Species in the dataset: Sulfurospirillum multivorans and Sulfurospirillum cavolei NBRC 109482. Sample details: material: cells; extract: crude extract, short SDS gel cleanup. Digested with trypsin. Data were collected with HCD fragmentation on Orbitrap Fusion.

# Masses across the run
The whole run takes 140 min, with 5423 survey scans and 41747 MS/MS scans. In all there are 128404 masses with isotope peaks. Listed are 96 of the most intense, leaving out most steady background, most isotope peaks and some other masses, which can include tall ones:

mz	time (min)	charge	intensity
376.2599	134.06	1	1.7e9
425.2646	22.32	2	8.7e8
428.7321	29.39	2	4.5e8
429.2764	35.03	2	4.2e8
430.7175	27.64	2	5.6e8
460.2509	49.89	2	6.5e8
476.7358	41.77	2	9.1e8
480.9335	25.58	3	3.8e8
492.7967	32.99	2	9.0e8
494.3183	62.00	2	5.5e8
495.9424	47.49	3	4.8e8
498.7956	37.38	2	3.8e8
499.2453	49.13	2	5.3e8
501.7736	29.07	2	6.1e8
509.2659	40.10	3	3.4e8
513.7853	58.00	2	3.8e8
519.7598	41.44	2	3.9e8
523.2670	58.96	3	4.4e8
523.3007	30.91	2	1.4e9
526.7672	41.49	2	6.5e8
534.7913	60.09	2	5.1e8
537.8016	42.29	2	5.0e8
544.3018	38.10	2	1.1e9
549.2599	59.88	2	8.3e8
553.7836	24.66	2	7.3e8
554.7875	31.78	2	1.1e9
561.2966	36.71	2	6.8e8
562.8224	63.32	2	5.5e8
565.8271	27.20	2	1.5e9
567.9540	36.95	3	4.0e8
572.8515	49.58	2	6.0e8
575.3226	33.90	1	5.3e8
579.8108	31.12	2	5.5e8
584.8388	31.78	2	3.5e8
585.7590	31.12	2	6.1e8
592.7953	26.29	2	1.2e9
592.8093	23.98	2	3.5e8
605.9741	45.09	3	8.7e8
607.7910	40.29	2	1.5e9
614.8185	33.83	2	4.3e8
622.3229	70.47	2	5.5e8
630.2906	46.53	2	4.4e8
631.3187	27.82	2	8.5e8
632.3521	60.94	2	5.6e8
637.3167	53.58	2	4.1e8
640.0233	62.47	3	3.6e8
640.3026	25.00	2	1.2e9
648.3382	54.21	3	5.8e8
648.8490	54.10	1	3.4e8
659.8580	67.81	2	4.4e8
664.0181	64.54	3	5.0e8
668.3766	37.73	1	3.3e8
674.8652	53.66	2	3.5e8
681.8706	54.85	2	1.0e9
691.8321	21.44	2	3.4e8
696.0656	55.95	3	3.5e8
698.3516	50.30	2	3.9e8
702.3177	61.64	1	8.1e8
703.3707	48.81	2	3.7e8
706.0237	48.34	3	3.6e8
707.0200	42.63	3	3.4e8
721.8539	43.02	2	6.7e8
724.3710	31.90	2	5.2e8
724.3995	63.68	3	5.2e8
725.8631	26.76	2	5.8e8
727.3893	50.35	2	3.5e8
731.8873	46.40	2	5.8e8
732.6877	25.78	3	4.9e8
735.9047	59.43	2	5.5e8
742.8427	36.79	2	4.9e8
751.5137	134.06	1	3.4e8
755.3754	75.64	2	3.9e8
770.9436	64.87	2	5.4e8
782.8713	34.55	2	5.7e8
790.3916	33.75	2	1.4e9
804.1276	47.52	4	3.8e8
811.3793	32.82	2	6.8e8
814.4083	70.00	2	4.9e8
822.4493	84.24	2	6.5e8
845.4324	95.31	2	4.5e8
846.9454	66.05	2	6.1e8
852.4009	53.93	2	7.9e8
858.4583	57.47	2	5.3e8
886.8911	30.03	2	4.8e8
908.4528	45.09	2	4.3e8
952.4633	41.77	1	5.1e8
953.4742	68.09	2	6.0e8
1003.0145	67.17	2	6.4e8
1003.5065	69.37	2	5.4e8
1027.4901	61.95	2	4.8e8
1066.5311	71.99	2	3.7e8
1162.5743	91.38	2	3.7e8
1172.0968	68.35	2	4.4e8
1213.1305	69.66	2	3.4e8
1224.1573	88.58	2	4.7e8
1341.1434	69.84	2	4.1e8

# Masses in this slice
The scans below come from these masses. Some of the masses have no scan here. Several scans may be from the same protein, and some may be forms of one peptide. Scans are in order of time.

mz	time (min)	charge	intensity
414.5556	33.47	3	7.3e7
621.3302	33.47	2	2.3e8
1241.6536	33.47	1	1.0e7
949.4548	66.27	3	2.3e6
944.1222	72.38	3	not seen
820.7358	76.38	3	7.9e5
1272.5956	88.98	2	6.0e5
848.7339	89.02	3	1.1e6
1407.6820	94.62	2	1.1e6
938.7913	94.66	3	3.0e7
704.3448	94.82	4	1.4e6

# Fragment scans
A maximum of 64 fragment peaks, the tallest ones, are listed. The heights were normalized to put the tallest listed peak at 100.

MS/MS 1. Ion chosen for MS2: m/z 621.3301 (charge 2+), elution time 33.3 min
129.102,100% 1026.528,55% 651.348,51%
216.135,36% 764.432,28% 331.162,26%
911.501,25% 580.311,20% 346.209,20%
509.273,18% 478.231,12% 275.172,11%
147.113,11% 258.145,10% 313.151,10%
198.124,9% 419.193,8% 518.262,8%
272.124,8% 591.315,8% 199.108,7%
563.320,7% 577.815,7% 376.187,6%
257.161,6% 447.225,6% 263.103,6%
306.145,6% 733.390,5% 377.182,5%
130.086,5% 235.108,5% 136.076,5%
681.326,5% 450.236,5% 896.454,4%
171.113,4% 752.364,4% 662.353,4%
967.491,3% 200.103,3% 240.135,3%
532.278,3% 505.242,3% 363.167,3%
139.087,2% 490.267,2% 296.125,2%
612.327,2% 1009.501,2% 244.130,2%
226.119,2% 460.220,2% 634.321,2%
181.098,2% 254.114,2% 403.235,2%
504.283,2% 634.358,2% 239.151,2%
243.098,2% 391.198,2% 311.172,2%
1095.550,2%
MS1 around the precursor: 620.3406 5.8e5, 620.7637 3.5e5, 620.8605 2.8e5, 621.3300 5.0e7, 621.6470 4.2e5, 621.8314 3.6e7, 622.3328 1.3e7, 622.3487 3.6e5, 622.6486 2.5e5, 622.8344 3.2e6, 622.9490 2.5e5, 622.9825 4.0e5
Ion assignments:
129.102 y1-H2O
130.086 y1-NH3
136.076 imm(Y)
147.113 y1
198.124 b2-H2O
199.108 b2-NH3
200.103 int AQ
216.135 b2
235.108 int AY
244.130 int KD
257.161 y2-H2O
258.145 y2-NH3
263.103 int DF
275.172 y2
306.145 int AAY
313.151 b3-H2O
331.162 b3
346.209 y3
363.167 int YAQ
376.187 int DFI
377.182 int AAYA
391.198 int KDF
403.235 int FIAA
447.225 int DFIA
450.236 a4
460.220 b4-H2O
478.231 b4
504.283 int KDFI
509.273 y4
563.320 a5
577.815 y10++
580.311 y5
591.315 b5
612.327 precursor-H2O++
634.321 y6-NH3
634.358 a6
651.348 y6
662.353 b6
733.390 b7
764.432 y7
896.454 b8
911.501 y8
967.491 b9
1009.501 y9-NH3
1026.528 y9
1095.550 b10
Likeliest peptide: SKDFIAAYAQK
Est. probability: 99%
Not ruled out: none
Source protein: Amino acid ABC transporter, amino acid-binding protein LivJ/LivK-like (SMUL_0639, A0AA86AKH8)

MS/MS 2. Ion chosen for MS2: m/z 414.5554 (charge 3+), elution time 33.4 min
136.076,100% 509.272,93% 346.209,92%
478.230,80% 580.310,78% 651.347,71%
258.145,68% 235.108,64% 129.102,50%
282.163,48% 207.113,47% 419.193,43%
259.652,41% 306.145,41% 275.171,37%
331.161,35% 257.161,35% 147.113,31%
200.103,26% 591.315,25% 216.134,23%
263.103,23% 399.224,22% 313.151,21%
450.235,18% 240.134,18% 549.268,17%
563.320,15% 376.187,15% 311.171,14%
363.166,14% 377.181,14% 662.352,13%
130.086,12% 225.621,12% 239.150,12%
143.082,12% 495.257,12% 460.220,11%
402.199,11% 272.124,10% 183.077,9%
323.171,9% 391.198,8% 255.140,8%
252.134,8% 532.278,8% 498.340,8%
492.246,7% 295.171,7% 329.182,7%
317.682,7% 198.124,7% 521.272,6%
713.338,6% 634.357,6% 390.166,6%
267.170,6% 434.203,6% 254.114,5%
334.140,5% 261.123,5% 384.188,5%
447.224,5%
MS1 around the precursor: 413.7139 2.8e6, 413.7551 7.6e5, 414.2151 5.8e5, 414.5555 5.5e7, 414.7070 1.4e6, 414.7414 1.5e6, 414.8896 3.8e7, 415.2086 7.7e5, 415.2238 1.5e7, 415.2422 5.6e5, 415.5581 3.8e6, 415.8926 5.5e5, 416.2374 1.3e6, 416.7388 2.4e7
Same neutral mass as scan 1, at another charge and at about the same time. The peaks in common include scan 1's b5, b6, y1, y2, y3, y4, y5 and y6.
Ion assignments:
129.102 y1-H2O
130.086 y1-NH3
136.076 imm(Y)
143.082 int AA
147.113 y1
198.124 b2-H2O
200.103 int AQ
207.113 int AY-CO
216.134 b2
235.108 int AY
255.140 y4++
257.161 y2-H2O
258.145 y2-NH3
263.103 int DF
275.171 y2
306.145 int AAY
313.151 b3-H2O
329.182 y3-NH3
331.161 b3
346.209 y3
363.166 int YAQ
376.187 int DFI
377.181 int AAYA
391.198 int KDF
434.203 int AYAQ
447.224 int DFIA
450.235 a4
460.220 b4-H2O
478.230 b4
492.246 y4-NH3
509.272 y4
563.320 a5
580.310 y5
591.315 b5
634.357 a6
651.347 y6
662.352 b6
Likeliest peptide: SKDFIAAYAQK
Est. probability: 99%
Not ruled out: none
Source protein: Amino acid ABC transporter, amino acid-binding protein LivJ/LivK-like (SMUL_0639, A0AA86AKH8)

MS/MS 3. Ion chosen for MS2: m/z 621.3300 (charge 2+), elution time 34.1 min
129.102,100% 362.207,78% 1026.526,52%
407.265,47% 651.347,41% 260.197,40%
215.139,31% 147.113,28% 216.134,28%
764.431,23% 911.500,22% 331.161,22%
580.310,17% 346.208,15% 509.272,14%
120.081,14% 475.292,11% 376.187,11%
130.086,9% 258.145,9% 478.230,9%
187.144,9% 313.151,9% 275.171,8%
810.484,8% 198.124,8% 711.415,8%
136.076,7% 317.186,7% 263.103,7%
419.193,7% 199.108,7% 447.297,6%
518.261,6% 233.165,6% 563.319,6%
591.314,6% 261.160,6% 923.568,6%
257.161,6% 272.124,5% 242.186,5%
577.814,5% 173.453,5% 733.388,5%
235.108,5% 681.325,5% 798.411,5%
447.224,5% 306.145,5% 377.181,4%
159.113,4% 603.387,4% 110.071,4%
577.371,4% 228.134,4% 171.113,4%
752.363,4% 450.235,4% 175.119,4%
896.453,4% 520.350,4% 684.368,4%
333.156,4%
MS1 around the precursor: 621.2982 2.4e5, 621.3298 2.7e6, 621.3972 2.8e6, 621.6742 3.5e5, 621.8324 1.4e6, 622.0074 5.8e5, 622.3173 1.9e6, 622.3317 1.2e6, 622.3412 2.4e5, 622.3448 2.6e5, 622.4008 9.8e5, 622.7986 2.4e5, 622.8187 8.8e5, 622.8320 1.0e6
Same precursor as scan 1. Recurring here: that scan's y3, y4, y5, y6, y7, y8, y9 and y10++.
Ion assignments:
120.081 imm(F)
129.102 y1-H2O
130.086 y1-NH3
136.076 imm(Y)
147.113 y1
198.124 b2-H2O
199.108 b2-NH3
216.134 b2
233.165 int FI-CO
235.108 int AY
257.161 y2-H2O
258.145 y2-NH3
261.160 int FI
263.103 int DF
275.171 y2
306.145 int AAY
313.151 b3-H2O
331.161 b3
346.208 y3
376.187 int DFI
377.181 int AAYA
447.224 int DFIA
450.235 a4
478.230 b4
509.272 y4
563.319 a5
577.814 y10++
580.310 y5
591.314 b5
651.347 y6
733.388 b7
764.431 y7
896.453 b8
911.500 y8
1026.526 y9
Likeliest peptide: SKDFIAAYAQK
Est. probability: 99%
Not ruled out: none
Source protein: Amino acid ABC transporter, amino acid-binding protein LivJ/LivK-like (SMUL_0639, A0AA86AKH8)

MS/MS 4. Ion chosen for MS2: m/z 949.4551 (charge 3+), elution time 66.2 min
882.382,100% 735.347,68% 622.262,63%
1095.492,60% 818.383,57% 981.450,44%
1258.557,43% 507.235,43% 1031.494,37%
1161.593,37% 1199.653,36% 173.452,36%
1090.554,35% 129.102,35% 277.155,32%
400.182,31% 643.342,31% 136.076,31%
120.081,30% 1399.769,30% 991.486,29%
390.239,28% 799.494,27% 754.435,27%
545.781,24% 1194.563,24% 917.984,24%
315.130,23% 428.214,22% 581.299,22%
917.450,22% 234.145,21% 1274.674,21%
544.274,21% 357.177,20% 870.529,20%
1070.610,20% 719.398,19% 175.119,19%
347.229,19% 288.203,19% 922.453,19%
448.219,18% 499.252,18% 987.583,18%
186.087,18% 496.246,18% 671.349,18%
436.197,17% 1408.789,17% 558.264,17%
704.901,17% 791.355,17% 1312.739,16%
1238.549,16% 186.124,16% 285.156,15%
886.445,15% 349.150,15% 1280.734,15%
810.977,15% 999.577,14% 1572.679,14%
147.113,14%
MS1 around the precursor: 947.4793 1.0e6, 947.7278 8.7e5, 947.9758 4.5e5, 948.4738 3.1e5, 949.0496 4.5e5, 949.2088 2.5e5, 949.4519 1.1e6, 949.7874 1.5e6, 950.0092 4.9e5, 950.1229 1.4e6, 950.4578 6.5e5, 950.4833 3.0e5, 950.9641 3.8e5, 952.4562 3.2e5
Ion assignments:
120.081 imm(F)
136.076 imm(Y)
175.119 y1
186.124 int GK
315.130 int GADA
349.150 int NSF
357.177 int QEV
436.197 y3
448.219 int VNSF
496.246 b9++
507.235 y4
544.274 b5
545.781 b10++
558.264 y5-CH4SO
581.299 b11++
622.262 y5
643.342 b6
671.349 y6-CH4SO
735.347 y6
818.383 y7-CH4SO
882.382 y7
917.450 y8-CH4SO
981.450 y8
991.486 b9
1031.494 y9-CH4SO
1090.554 b10
1095.492 y9
1161.593 b11
1194.563 y10-CH4SO
1258.557 y10
1274.674 b12
1572.679 y14
Likeliest peptide: TGKQEVNSFVALGADAYNVM[Oxidation]LDAM[Oxidation]NR
Est. probability: 99%
Not ruled out: none
Source protein: Amino acid ABC transporter, amino acid-binding protein LivJ/LivK-like (SMUL_0639, A0AA86AKH8)

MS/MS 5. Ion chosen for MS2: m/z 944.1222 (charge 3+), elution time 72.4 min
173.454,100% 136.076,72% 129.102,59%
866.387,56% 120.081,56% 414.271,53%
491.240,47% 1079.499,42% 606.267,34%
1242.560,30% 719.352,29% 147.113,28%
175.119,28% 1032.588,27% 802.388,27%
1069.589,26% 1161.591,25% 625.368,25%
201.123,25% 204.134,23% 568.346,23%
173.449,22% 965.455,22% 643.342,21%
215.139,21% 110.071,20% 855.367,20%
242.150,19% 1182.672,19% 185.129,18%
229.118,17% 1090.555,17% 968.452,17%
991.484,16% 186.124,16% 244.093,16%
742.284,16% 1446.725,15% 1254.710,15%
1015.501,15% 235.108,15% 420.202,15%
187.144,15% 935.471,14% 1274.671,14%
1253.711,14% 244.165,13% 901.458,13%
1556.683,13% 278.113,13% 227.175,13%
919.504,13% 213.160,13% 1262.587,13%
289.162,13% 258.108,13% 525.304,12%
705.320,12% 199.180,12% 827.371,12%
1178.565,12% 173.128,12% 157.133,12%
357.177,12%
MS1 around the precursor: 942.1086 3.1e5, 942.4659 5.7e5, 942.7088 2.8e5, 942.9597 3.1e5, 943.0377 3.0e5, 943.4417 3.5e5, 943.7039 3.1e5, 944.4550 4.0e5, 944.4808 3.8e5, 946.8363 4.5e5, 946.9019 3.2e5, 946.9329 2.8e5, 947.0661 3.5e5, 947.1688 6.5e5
Relative to scan 4, this peptide measures about 16.00 Da lighter. The peaks in common include scan 4's b6, b9, b10, b11, b12 and y1. Moved by the same mass: that scan's y3 to 420.202, y4 to 491.240, y5 to 606.267, y6 to 719.352, y7 to 866.387.
Ion assignments:
120.081 imm(F)
136.076 imm(Y)
175.119 y1
242.150 int ALG
244.093 int GAD
258.108 int ADA
289.162 y2
357.177 int QEV
420.202 y3
491.240 y4
606.267 y5
643.342 b6
719.352 y6
802.388 y7-CH4SO
866.387 y7
901.458 y8-CH4SO
965.455 y8
991.484 b9
1015.501 y9-CH4SO
1079.499 y9
1090.555 b10
1161.591 b11
1178.565 y10-CH4SO
1242.560 y10
1262.587 b24-H2O++
1274.671 b12
1556.683 y14
Likeliest peptide: TGKQEVNSFVALGADAYNVM[Oxidation]LDAMNR
Est. probability: 99%
Not ruled out: none
Source protein: Amino acid ABC transporter, amino acid-binding protein LivJ/LivK-like (SMUL_0639, A0AA86AKH8)
Probably co-isolated: IDYNQALDEALVQPLGK (2+, m/z 944.00): y1 147.113, y2 204.134, b2 229.118, y4 414.271, b6 705.320, y10 1069.589, y11 1182.672, y12 1253.711

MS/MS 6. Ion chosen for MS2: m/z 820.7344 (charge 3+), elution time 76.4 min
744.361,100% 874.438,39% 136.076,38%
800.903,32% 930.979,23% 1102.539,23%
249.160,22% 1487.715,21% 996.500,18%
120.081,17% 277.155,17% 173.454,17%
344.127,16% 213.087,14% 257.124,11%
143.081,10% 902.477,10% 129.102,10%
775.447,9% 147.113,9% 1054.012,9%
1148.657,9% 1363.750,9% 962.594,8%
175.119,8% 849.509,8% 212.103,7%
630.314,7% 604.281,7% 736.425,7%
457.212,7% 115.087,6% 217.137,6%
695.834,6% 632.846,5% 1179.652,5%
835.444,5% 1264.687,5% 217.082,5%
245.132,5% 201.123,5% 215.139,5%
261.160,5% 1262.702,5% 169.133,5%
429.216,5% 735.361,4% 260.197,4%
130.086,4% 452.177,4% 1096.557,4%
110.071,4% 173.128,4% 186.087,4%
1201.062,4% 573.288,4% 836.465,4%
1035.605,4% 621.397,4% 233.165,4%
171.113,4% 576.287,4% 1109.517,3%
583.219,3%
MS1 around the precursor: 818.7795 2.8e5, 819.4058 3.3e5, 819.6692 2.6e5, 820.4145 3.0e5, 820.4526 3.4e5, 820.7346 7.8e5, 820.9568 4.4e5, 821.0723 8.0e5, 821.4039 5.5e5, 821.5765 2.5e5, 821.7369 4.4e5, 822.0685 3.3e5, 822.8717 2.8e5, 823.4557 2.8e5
Ion assignments:
110.071 imm(H)
115.087 a2
120.081 imm(F)
136.076 imm(Y)
143.081 b2
175.119 y1
186.087 int AN
212.103 int NP
213.087 int PD
217.137 int ML-CO
233.165 int LF-CO
245.132 int ML
257.124 b3
261.160 int LF
344.127 int PDM
452.177 b5-NH3
457.212 int PDML
583.219 b6-NH3
604.281 int PDMLF
630.314 y10++
695.834 y11++
735.361 y12-H2O++
744.361 y12++
800.903 y13++
874.438 y14++
902.477 y8
930.979 y15++
996.500 y16++
1054.012 y17++
1096.557 y9
1102.539 y18++
1487.715 y12
Likeliest peptide: AANPDMLFLPMYH[Carbamidomethyl]PEVSMIAR
Est. probability: 90%
Not ruled out: none
Source protein: Amino acid ABC transporter, amino acid-binding protein LivJ/LivK-like (SMUL_0639, A0AA86AKH8)

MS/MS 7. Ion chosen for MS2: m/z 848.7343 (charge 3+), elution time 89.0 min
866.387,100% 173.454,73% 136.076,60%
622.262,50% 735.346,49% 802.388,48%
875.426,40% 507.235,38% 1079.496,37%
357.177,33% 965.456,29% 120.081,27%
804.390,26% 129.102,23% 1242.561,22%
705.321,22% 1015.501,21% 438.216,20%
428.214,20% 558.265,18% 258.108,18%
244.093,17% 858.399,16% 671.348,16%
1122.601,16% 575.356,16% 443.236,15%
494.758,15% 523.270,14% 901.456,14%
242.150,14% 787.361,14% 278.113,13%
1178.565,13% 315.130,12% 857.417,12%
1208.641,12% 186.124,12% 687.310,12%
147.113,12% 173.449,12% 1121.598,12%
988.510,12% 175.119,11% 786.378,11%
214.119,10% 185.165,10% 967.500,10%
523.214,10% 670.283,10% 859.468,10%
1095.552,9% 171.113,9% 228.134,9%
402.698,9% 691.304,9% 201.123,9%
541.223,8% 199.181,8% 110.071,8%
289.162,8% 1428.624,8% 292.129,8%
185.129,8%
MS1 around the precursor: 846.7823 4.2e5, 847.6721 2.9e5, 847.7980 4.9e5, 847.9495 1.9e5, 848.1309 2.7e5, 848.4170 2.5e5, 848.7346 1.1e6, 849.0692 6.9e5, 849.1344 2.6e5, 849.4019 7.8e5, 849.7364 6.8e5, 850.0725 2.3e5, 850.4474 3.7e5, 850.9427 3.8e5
Relative to scan 5, this peptide measures about 286.16 Da lighter. The peaks in common include scan 5's y1, y2, y7, y8, y9 and y10. Moved by the same mass: scan 5's b6 to 357.177 (b3 here), b9 to 705.321 (b6 here), b10 to 804.390 (b7 here), b11 to 875.426 (b8 here), b12 to 988.510 (b9 here).
Ion assignments:
120.081 imm(F)
136.076 imm(Y)
171.113 int VA
175.119 y1
185.129 int AL
186.124 int VN-CO
214.119 int VN
242.150 int ALG
244.093 int GAD
258.108 b2
278.113 int YN
289.162 y2
315.130 int GADA
357.177 b3
443.236 y4-CH4SO
507.235 y4
541.223 b5-NH3
558.265 y5-CH4SO
622.262 y5
671.348 y6-CH4SO
687.310 b6-H2O
705.321 b6
735.346 y6
786.378 b7-H2O
787.361 b7-NH3
802.388 y7-CH4SO
804.390 b7
857.417 b8-H2O
858.399 b8-NH3
866.387 y7
875.426 b8
901.456 y8-CH4SO
965.456 y8
988.510 b9
1015.501 y9-CH4SO
1079.496 y9
1178.565 y10-CH4SO
1242.561 y10
1428.624 y12
Likeliest peptide: QEVNSFVALGADAYNVMLDAM[Oxidation]NR
Est. probability: 99%
Not ruled out: none
Source protein: Amino acid ABC transporter, amino acid-binding protein LivJ/LivK-like (SMUL_0639, A0AA86AKH8)

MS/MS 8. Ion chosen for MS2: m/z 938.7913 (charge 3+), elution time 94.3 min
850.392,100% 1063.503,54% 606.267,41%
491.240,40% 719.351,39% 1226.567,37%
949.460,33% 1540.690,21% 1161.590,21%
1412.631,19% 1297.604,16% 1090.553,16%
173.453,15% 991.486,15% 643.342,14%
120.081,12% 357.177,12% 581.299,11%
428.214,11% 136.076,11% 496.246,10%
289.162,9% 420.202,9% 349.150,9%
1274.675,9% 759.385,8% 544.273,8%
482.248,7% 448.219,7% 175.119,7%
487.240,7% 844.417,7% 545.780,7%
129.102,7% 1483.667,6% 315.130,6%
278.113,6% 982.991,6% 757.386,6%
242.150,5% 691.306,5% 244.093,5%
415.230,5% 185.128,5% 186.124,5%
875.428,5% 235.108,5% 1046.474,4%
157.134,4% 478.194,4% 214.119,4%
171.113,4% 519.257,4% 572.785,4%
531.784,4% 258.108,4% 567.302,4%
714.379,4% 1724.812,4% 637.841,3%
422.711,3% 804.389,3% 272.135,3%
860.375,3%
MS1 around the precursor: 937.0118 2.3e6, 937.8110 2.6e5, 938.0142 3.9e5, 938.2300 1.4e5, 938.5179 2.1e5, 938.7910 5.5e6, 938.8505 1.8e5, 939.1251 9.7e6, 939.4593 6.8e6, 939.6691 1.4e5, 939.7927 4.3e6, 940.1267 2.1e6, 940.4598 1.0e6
Against scan 5, the neutral mass is about 15.99 Da lighter. Shared peaks include that scan's b11, b12, y1, y2, y3, y4, y5 and y6. Moved by the same mass: scan 5's y7 to 850.392, y8 to 949.460, y9 to 1063.503, y10 to 1226.567, y14 to 1540.690.
Ion assignments:
120.081 imm(F)
136.076 imm(Y)
157.134 int AL-CO
171.113 int VA
175.119 y1
185.128 int AL
186.124 int GK
214.119 int VN
235.108 int SF
242.150 int ALG
244.093 int GAD
258.108 int QE
272.135 y2-NH3
278.113 int YN
289.162 y2
315.130 int GADA
349.150 int NSF
357.177 int QEV
415.230 b4
420.202 y3
422.711 b8++
448.219 int VNSF
487.240 b9-H2O++
491.240 y4
496.246 b9++
544.273 b5
545.780 b10++
572.785 b11-NH3++
581.299 b11++
606.267 y5
637.841 b12++
643.342 b6
719.351 y6
757.386 b7
759.385 b15++
844.417 b8
850.392 y7
949.460 y8
982.991 b19++
991.486 b9
1046.474 y9-NH3
1063.503 y9
1090.553 b10
1161.590 b11
1226.567 y10
1274.675 b12
1297.604 y11
1412.631 y12
1483.667 y13
1540.690 y14
1724.812 y16
Likeliest peptide: TGKQEVNSFVALGADAYNVMLDAMNR
Est. probability: 99%
Not ruled out: none
Source protein: Amino acid ABC transporter, amino acid-binding protein LivJ/LivK-like (SMUL_0639, A0AA86AKH8)

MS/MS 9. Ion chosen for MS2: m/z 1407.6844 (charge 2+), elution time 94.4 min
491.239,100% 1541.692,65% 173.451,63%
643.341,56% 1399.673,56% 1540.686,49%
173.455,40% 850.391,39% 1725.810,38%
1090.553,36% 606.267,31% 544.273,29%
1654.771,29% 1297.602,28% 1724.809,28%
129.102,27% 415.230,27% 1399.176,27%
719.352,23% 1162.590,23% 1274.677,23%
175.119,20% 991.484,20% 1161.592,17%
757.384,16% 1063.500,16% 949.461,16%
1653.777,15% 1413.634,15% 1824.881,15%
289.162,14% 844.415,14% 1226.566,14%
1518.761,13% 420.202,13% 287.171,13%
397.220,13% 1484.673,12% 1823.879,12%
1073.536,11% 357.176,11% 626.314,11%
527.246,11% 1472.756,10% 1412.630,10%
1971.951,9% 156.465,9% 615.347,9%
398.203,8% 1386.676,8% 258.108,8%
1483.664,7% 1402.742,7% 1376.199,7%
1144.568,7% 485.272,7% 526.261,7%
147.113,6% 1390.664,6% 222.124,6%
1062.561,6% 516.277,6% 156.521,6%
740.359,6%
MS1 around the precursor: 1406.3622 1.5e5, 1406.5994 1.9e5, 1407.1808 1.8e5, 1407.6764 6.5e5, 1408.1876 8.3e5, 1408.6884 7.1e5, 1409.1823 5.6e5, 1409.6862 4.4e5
The same neutral mass as scan 8, at another charge and at about the same time. The peaks in common include that scan's y8, y9, y10, y11, y12, y13, y14 and y16.
Ion assignments:
175.119 y1
258.108 int QE
287.171 b3
289.162 y2
357.176 int QEV
397.220 b4-H2O
398.203 b4-NH3
415.230 b4
420.202 y3
485.272 int KQEV
491.239 y4
516.277 a5
526.261 b5-H2O
527.246 b5-NH3
544.273 b5
606.267 y5
615.347 a6
626.314 b6-NH3
643.341 b6
719.352 y6
740.359 b7-NH3
757.384 b7
844.415 b8
850.391 y7
949.461 y8
991.484 b9
1062.561 a10
1063.500 y9
1073.536 b10-NH3
1090.553 b10
1144.568 b11-NH3
1161.592 b11
1162.590 b11 M+1
1226.566 y10
1274.677 b12
1297.602 y11
1399.176 precursor-NH3++
1399.673 precursor-NH3++ M+1
1402.742 b14
1412.630 y12
1413.634 y12 M+1
1483.664 y13
1484.673 y13 M+1
1540.686 y14
1541.692 y14 M+1
1653.777 y15
1654.771 y15 M+1
1724.809 y16
1725.810 y16 M+1
1823.879 y17
1824.881 y17 M+1
Likeliest peptide: TGKQEVNSFVALGADAYNVMLDAMNR
Est. probability: 99%
Not ruled out: none
Source protein: Amino acid ABC transporter, amino acid-binding protein LivJ/LivK-like (SMUL_0639, A0AA86AKH8)

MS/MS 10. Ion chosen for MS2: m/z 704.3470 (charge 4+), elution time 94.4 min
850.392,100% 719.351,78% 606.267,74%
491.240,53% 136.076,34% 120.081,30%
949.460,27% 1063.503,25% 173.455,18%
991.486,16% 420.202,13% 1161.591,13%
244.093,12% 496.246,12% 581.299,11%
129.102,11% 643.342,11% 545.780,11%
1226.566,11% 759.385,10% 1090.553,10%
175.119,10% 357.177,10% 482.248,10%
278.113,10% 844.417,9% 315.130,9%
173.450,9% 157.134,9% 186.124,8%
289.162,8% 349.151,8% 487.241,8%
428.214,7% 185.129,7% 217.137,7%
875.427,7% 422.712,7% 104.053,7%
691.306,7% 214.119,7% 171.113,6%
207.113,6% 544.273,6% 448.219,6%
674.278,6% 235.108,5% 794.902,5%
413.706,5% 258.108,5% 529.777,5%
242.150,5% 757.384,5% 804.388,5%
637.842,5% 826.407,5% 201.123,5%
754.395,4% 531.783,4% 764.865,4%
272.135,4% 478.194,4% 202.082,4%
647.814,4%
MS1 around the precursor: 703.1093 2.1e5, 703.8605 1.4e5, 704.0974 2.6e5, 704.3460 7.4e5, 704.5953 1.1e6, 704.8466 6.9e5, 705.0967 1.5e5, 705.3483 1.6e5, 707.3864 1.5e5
The same neutral mass as scan 9, at another charge and at about the same time. Shared peaks include that scan's y3, y4, y5, y6, y7, y8, y9 and y10.
Ion assignments:
104.053 imm(M)
120.081 imm(F)
136.076 imm(Y)
157.134 int AL-CO
171.113 int VA
175.119 y1
185.129 int AL
186.124 int GK
202.082 int NS
207.113 int SF-CO
214.119 int VN
235.108 int SF
242.150 int ALG
244.093 int GAD
258.108 int QE
272.135 y2-NH3
278.113 int YN
289.162 y2
315.130 int GADA
349.151 int NSF
357.177 int QEV
413.706 b8-H2O++
420.202 y3
422.712 b8++
448.219 int VNSF
487.241 b9-H2O++
491.240 y4
496.246 b9++
544.273 b5
545.780 b10++
581.299 b11++
606.267 y5
637.842 b12++
643.342 b6
719.351 y6
757.384 b7
759.385 b15++
794.902 b16++
826.407 b8-H2O
844.417 b8
850.392 y7
949.460 y8
991.486 b9
1063.503 y9
1090.553 b10
1161.591 b11
1226.566 y10
Likeliest peptide: TGKQEVNSFVALGADAYNVMLDAMNR
Est. probability: 99%
Not ruled out: none
Source protein: Amino acid ABC transporter, amino acid-binding protein LivJ/LivK-like (SMUL_0639, A0AA86AKH8)

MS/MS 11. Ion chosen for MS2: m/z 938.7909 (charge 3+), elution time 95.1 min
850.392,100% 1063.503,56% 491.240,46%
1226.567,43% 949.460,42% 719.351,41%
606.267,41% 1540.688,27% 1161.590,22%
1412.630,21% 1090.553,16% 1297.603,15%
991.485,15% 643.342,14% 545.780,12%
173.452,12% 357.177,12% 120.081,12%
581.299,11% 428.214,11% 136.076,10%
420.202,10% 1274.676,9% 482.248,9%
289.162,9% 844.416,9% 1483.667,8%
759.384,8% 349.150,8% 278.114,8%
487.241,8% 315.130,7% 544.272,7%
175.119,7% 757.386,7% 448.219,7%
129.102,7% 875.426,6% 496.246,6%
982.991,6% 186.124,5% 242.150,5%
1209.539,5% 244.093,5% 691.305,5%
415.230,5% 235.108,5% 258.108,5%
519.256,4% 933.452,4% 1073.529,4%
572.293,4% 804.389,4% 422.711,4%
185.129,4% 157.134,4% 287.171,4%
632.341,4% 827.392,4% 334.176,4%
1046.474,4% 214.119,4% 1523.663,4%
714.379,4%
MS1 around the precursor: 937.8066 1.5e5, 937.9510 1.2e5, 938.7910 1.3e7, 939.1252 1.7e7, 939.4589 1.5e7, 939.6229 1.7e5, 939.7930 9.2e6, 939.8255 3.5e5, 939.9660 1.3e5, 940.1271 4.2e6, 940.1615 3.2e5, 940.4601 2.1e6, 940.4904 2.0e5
The same precursor as scan 8. Recurring here: scan 8's y7, y8, y9, y10, y11, y12, y13 and y14.
Ion assignments:
120.081 imm(F)
136.076 imm(Y)
157.134 int AL-CO
175.119 y1
185.129 int AL
186.124 int GK
214.119 int VN
235.108 int SF
242.150 int ALG
244.093 int GAD
258.108 int QE
278.114 int YN
287.171 b3
289.162 y2
315.130 int GADA
334.176 int SFV
349.150 int NSF
357.177 int QEV
415.230 b4
420.202 y3
422.711 b8++
448.219 int VNSF
487.241 b9-H2O++
491.240 y4
496.246 b9++
544.272 b5
545.780 b10++
572.293 b11-H2O++
581.299 b11++
606.267 y5
643.342 b6
719.351 y6
757.386 b7
759.384 b15++
827.392 y15++
844.416 b8
850.392 y7
933.452 b18++
949.460 y8
982.991 b19++
991.485 b9
1046.474 y9-NH3
1063.503 y9
1073.529 b10-NH3
1090.553 b10
1161.590 b11
1209.539 y10-NH3
1226.567 y10
1274.676 b12
1297.603 y11
1412.630 y12
1483.667 y13
1523.663 y14-NH3
1540.688 y14
Likeliest peptide: TGKQEVNSFVALGADAYNVMLDAMNR
Est. probability: 99%
Not ruled out: none
Source protein: Amino acid ABC transporter, amino acid-binding protein LivJ/LivK-like (SMUL_0639, A0AA86AKH8)

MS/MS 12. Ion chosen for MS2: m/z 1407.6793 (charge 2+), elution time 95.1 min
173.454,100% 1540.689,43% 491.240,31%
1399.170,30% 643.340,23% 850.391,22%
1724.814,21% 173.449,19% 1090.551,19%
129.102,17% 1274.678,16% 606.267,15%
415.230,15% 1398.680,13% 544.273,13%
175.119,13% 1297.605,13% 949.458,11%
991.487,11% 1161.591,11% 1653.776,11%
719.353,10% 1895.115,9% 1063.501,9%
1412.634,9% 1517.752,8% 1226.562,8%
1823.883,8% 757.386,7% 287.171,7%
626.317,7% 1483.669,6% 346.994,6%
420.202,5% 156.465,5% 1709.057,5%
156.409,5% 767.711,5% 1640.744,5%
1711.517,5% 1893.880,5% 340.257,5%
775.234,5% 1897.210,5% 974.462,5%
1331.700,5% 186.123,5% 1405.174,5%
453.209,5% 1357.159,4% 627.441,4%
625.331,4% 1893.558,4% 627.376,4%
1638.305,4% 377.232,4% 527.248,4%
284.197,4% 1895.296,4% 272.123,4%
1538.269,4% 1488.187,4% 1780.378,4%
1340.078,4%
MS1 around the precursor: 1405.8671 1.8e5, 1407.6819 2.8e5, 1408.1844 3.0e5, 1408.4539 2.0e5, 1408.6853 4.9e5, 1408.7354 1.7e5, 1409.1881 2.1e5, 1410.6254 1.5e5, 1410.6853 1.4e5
Same neutral mass as scan 11, in a different charge state and at about the same time. The peaks in common include scan 11's y7, y8, y9, y10, y11, y12, y13 and y14.
Ion assignments:
175.119 y1
186.123 int GK
284.197 int VAL
287.171 b3
415.230 b4
420.202 y3
491.240 y4
527.248 b5-NH3
544.273 b5
606.267 y5
625.331 b6-H2O
626.317 b6-NH3
643.340 b6
719.353 y6
757.386 b7
850.391 y7
949.458 y8
974.462 b9-NH3
991.487 b9
1063.501 y9
1090.551 b10
1161.591 b11
1226.562 y10
1274.678 b12
1297.605 y11
1331.700 b13
1357.159 y25++
1398.680 precursor-H2O++
1399.170 precursor-NH3++
1412.634 y12
1483.669 y13
1517.752 b15
1540.689 y14
1653.776 y15
1724.814 y16
1823.883 y17
Likeliest peptide: TGKQEVNSFVALGADAYNVMLDAMNR
Est. probability: 99%
Not ruled out: none
Source protein: Amino acid ABC transporter, amino acid-binding protein LivJ/LivK-like (SMUL_0639, A0AA86AKH8)

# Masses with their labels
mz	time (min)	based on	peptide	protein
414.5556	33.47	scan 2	SKDFIAAYAQK	Amino acid ABC transporter, amino acid-binding protein LivJ/LivK-like (A0AA86AKH8)
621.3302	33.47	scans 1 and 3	SKDFIAAYAQK	Amino acid ABC transporter, amino acid-binding protein LivJ/LivK-like (A0AA86AKH8)
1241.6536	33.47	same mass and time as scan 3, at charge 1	SKDFIAAYAQK	Amino acid ABC transporter, amino acid-binding protein LivJ/LivK-like (A0AA86AKH8)
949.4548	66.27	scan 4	TGKQEVNSFVALGADAYNVM[Oxidation]LDAM[Oxidation]NR	Amino acid ABC transporter, amino acid-binding protein LivJ/LivK-like (A0AA86AKH8)
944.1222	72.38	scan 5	TGKQEVNSFVALGADAYNVM[Oxidation]LDAMNR	Amino acid ABC transporter, amino acid-binding protein LivJ/LivK-like (A0AA86AKH8)
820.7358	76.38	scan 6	AANPDMLFLPMYH[Carbamidomethyl]PEVSMIAR	Amino acid ABC transporter, amino acid-binding protein LivJ/LivK-like (A0AA86AKH8)
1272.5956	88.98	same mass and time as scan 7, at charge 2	QEVNSFVALGADAYNVMLDAM[Oxidation]NR	Amino acid ABC transporter, amino acid-binding protein LivJ/LivK-like (A0AA86AKH8)
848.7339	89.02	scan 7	QEVNSFVALGADAYNVMLDAM[Oxidation]NR	Amino acid ABC transporter, amino acid-binding protein LivJ/LivK-like (A0AA86AKH8)
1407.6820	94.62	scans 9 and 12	TGKQEVNSFVALGADAYNVMLDAMNR	Amino acid ABC transporter, amino acid-binding protein LivJ/LivK-like (A0AA86AKH8)
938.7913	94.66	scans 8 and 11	TGKQEVNSFVALGADAYNVMLDAMNR	Amino acid ABC transporter, amino acid-binding protein LivJ/LivK-like (A0AA86AKH8)
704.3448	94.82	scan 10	TGKQEVNSFVALGADAYNVMLDAMNR	Amino acid ABC transporter, amino acid-binding protein LivJ/LivK-like (A0AA86AKH8)

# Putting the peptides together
- Scans 1, 2, 3, 4, 5, 6, 7, 8, 9, 10, 11 and 12: 4 peptides of Amino acid ABC transporter, amino acid-binding protein LivJ/LivK-like (SMUL_0639, A0AA86AKH8). These scans cover residues 210-230 and 279-315 of its 372 residues.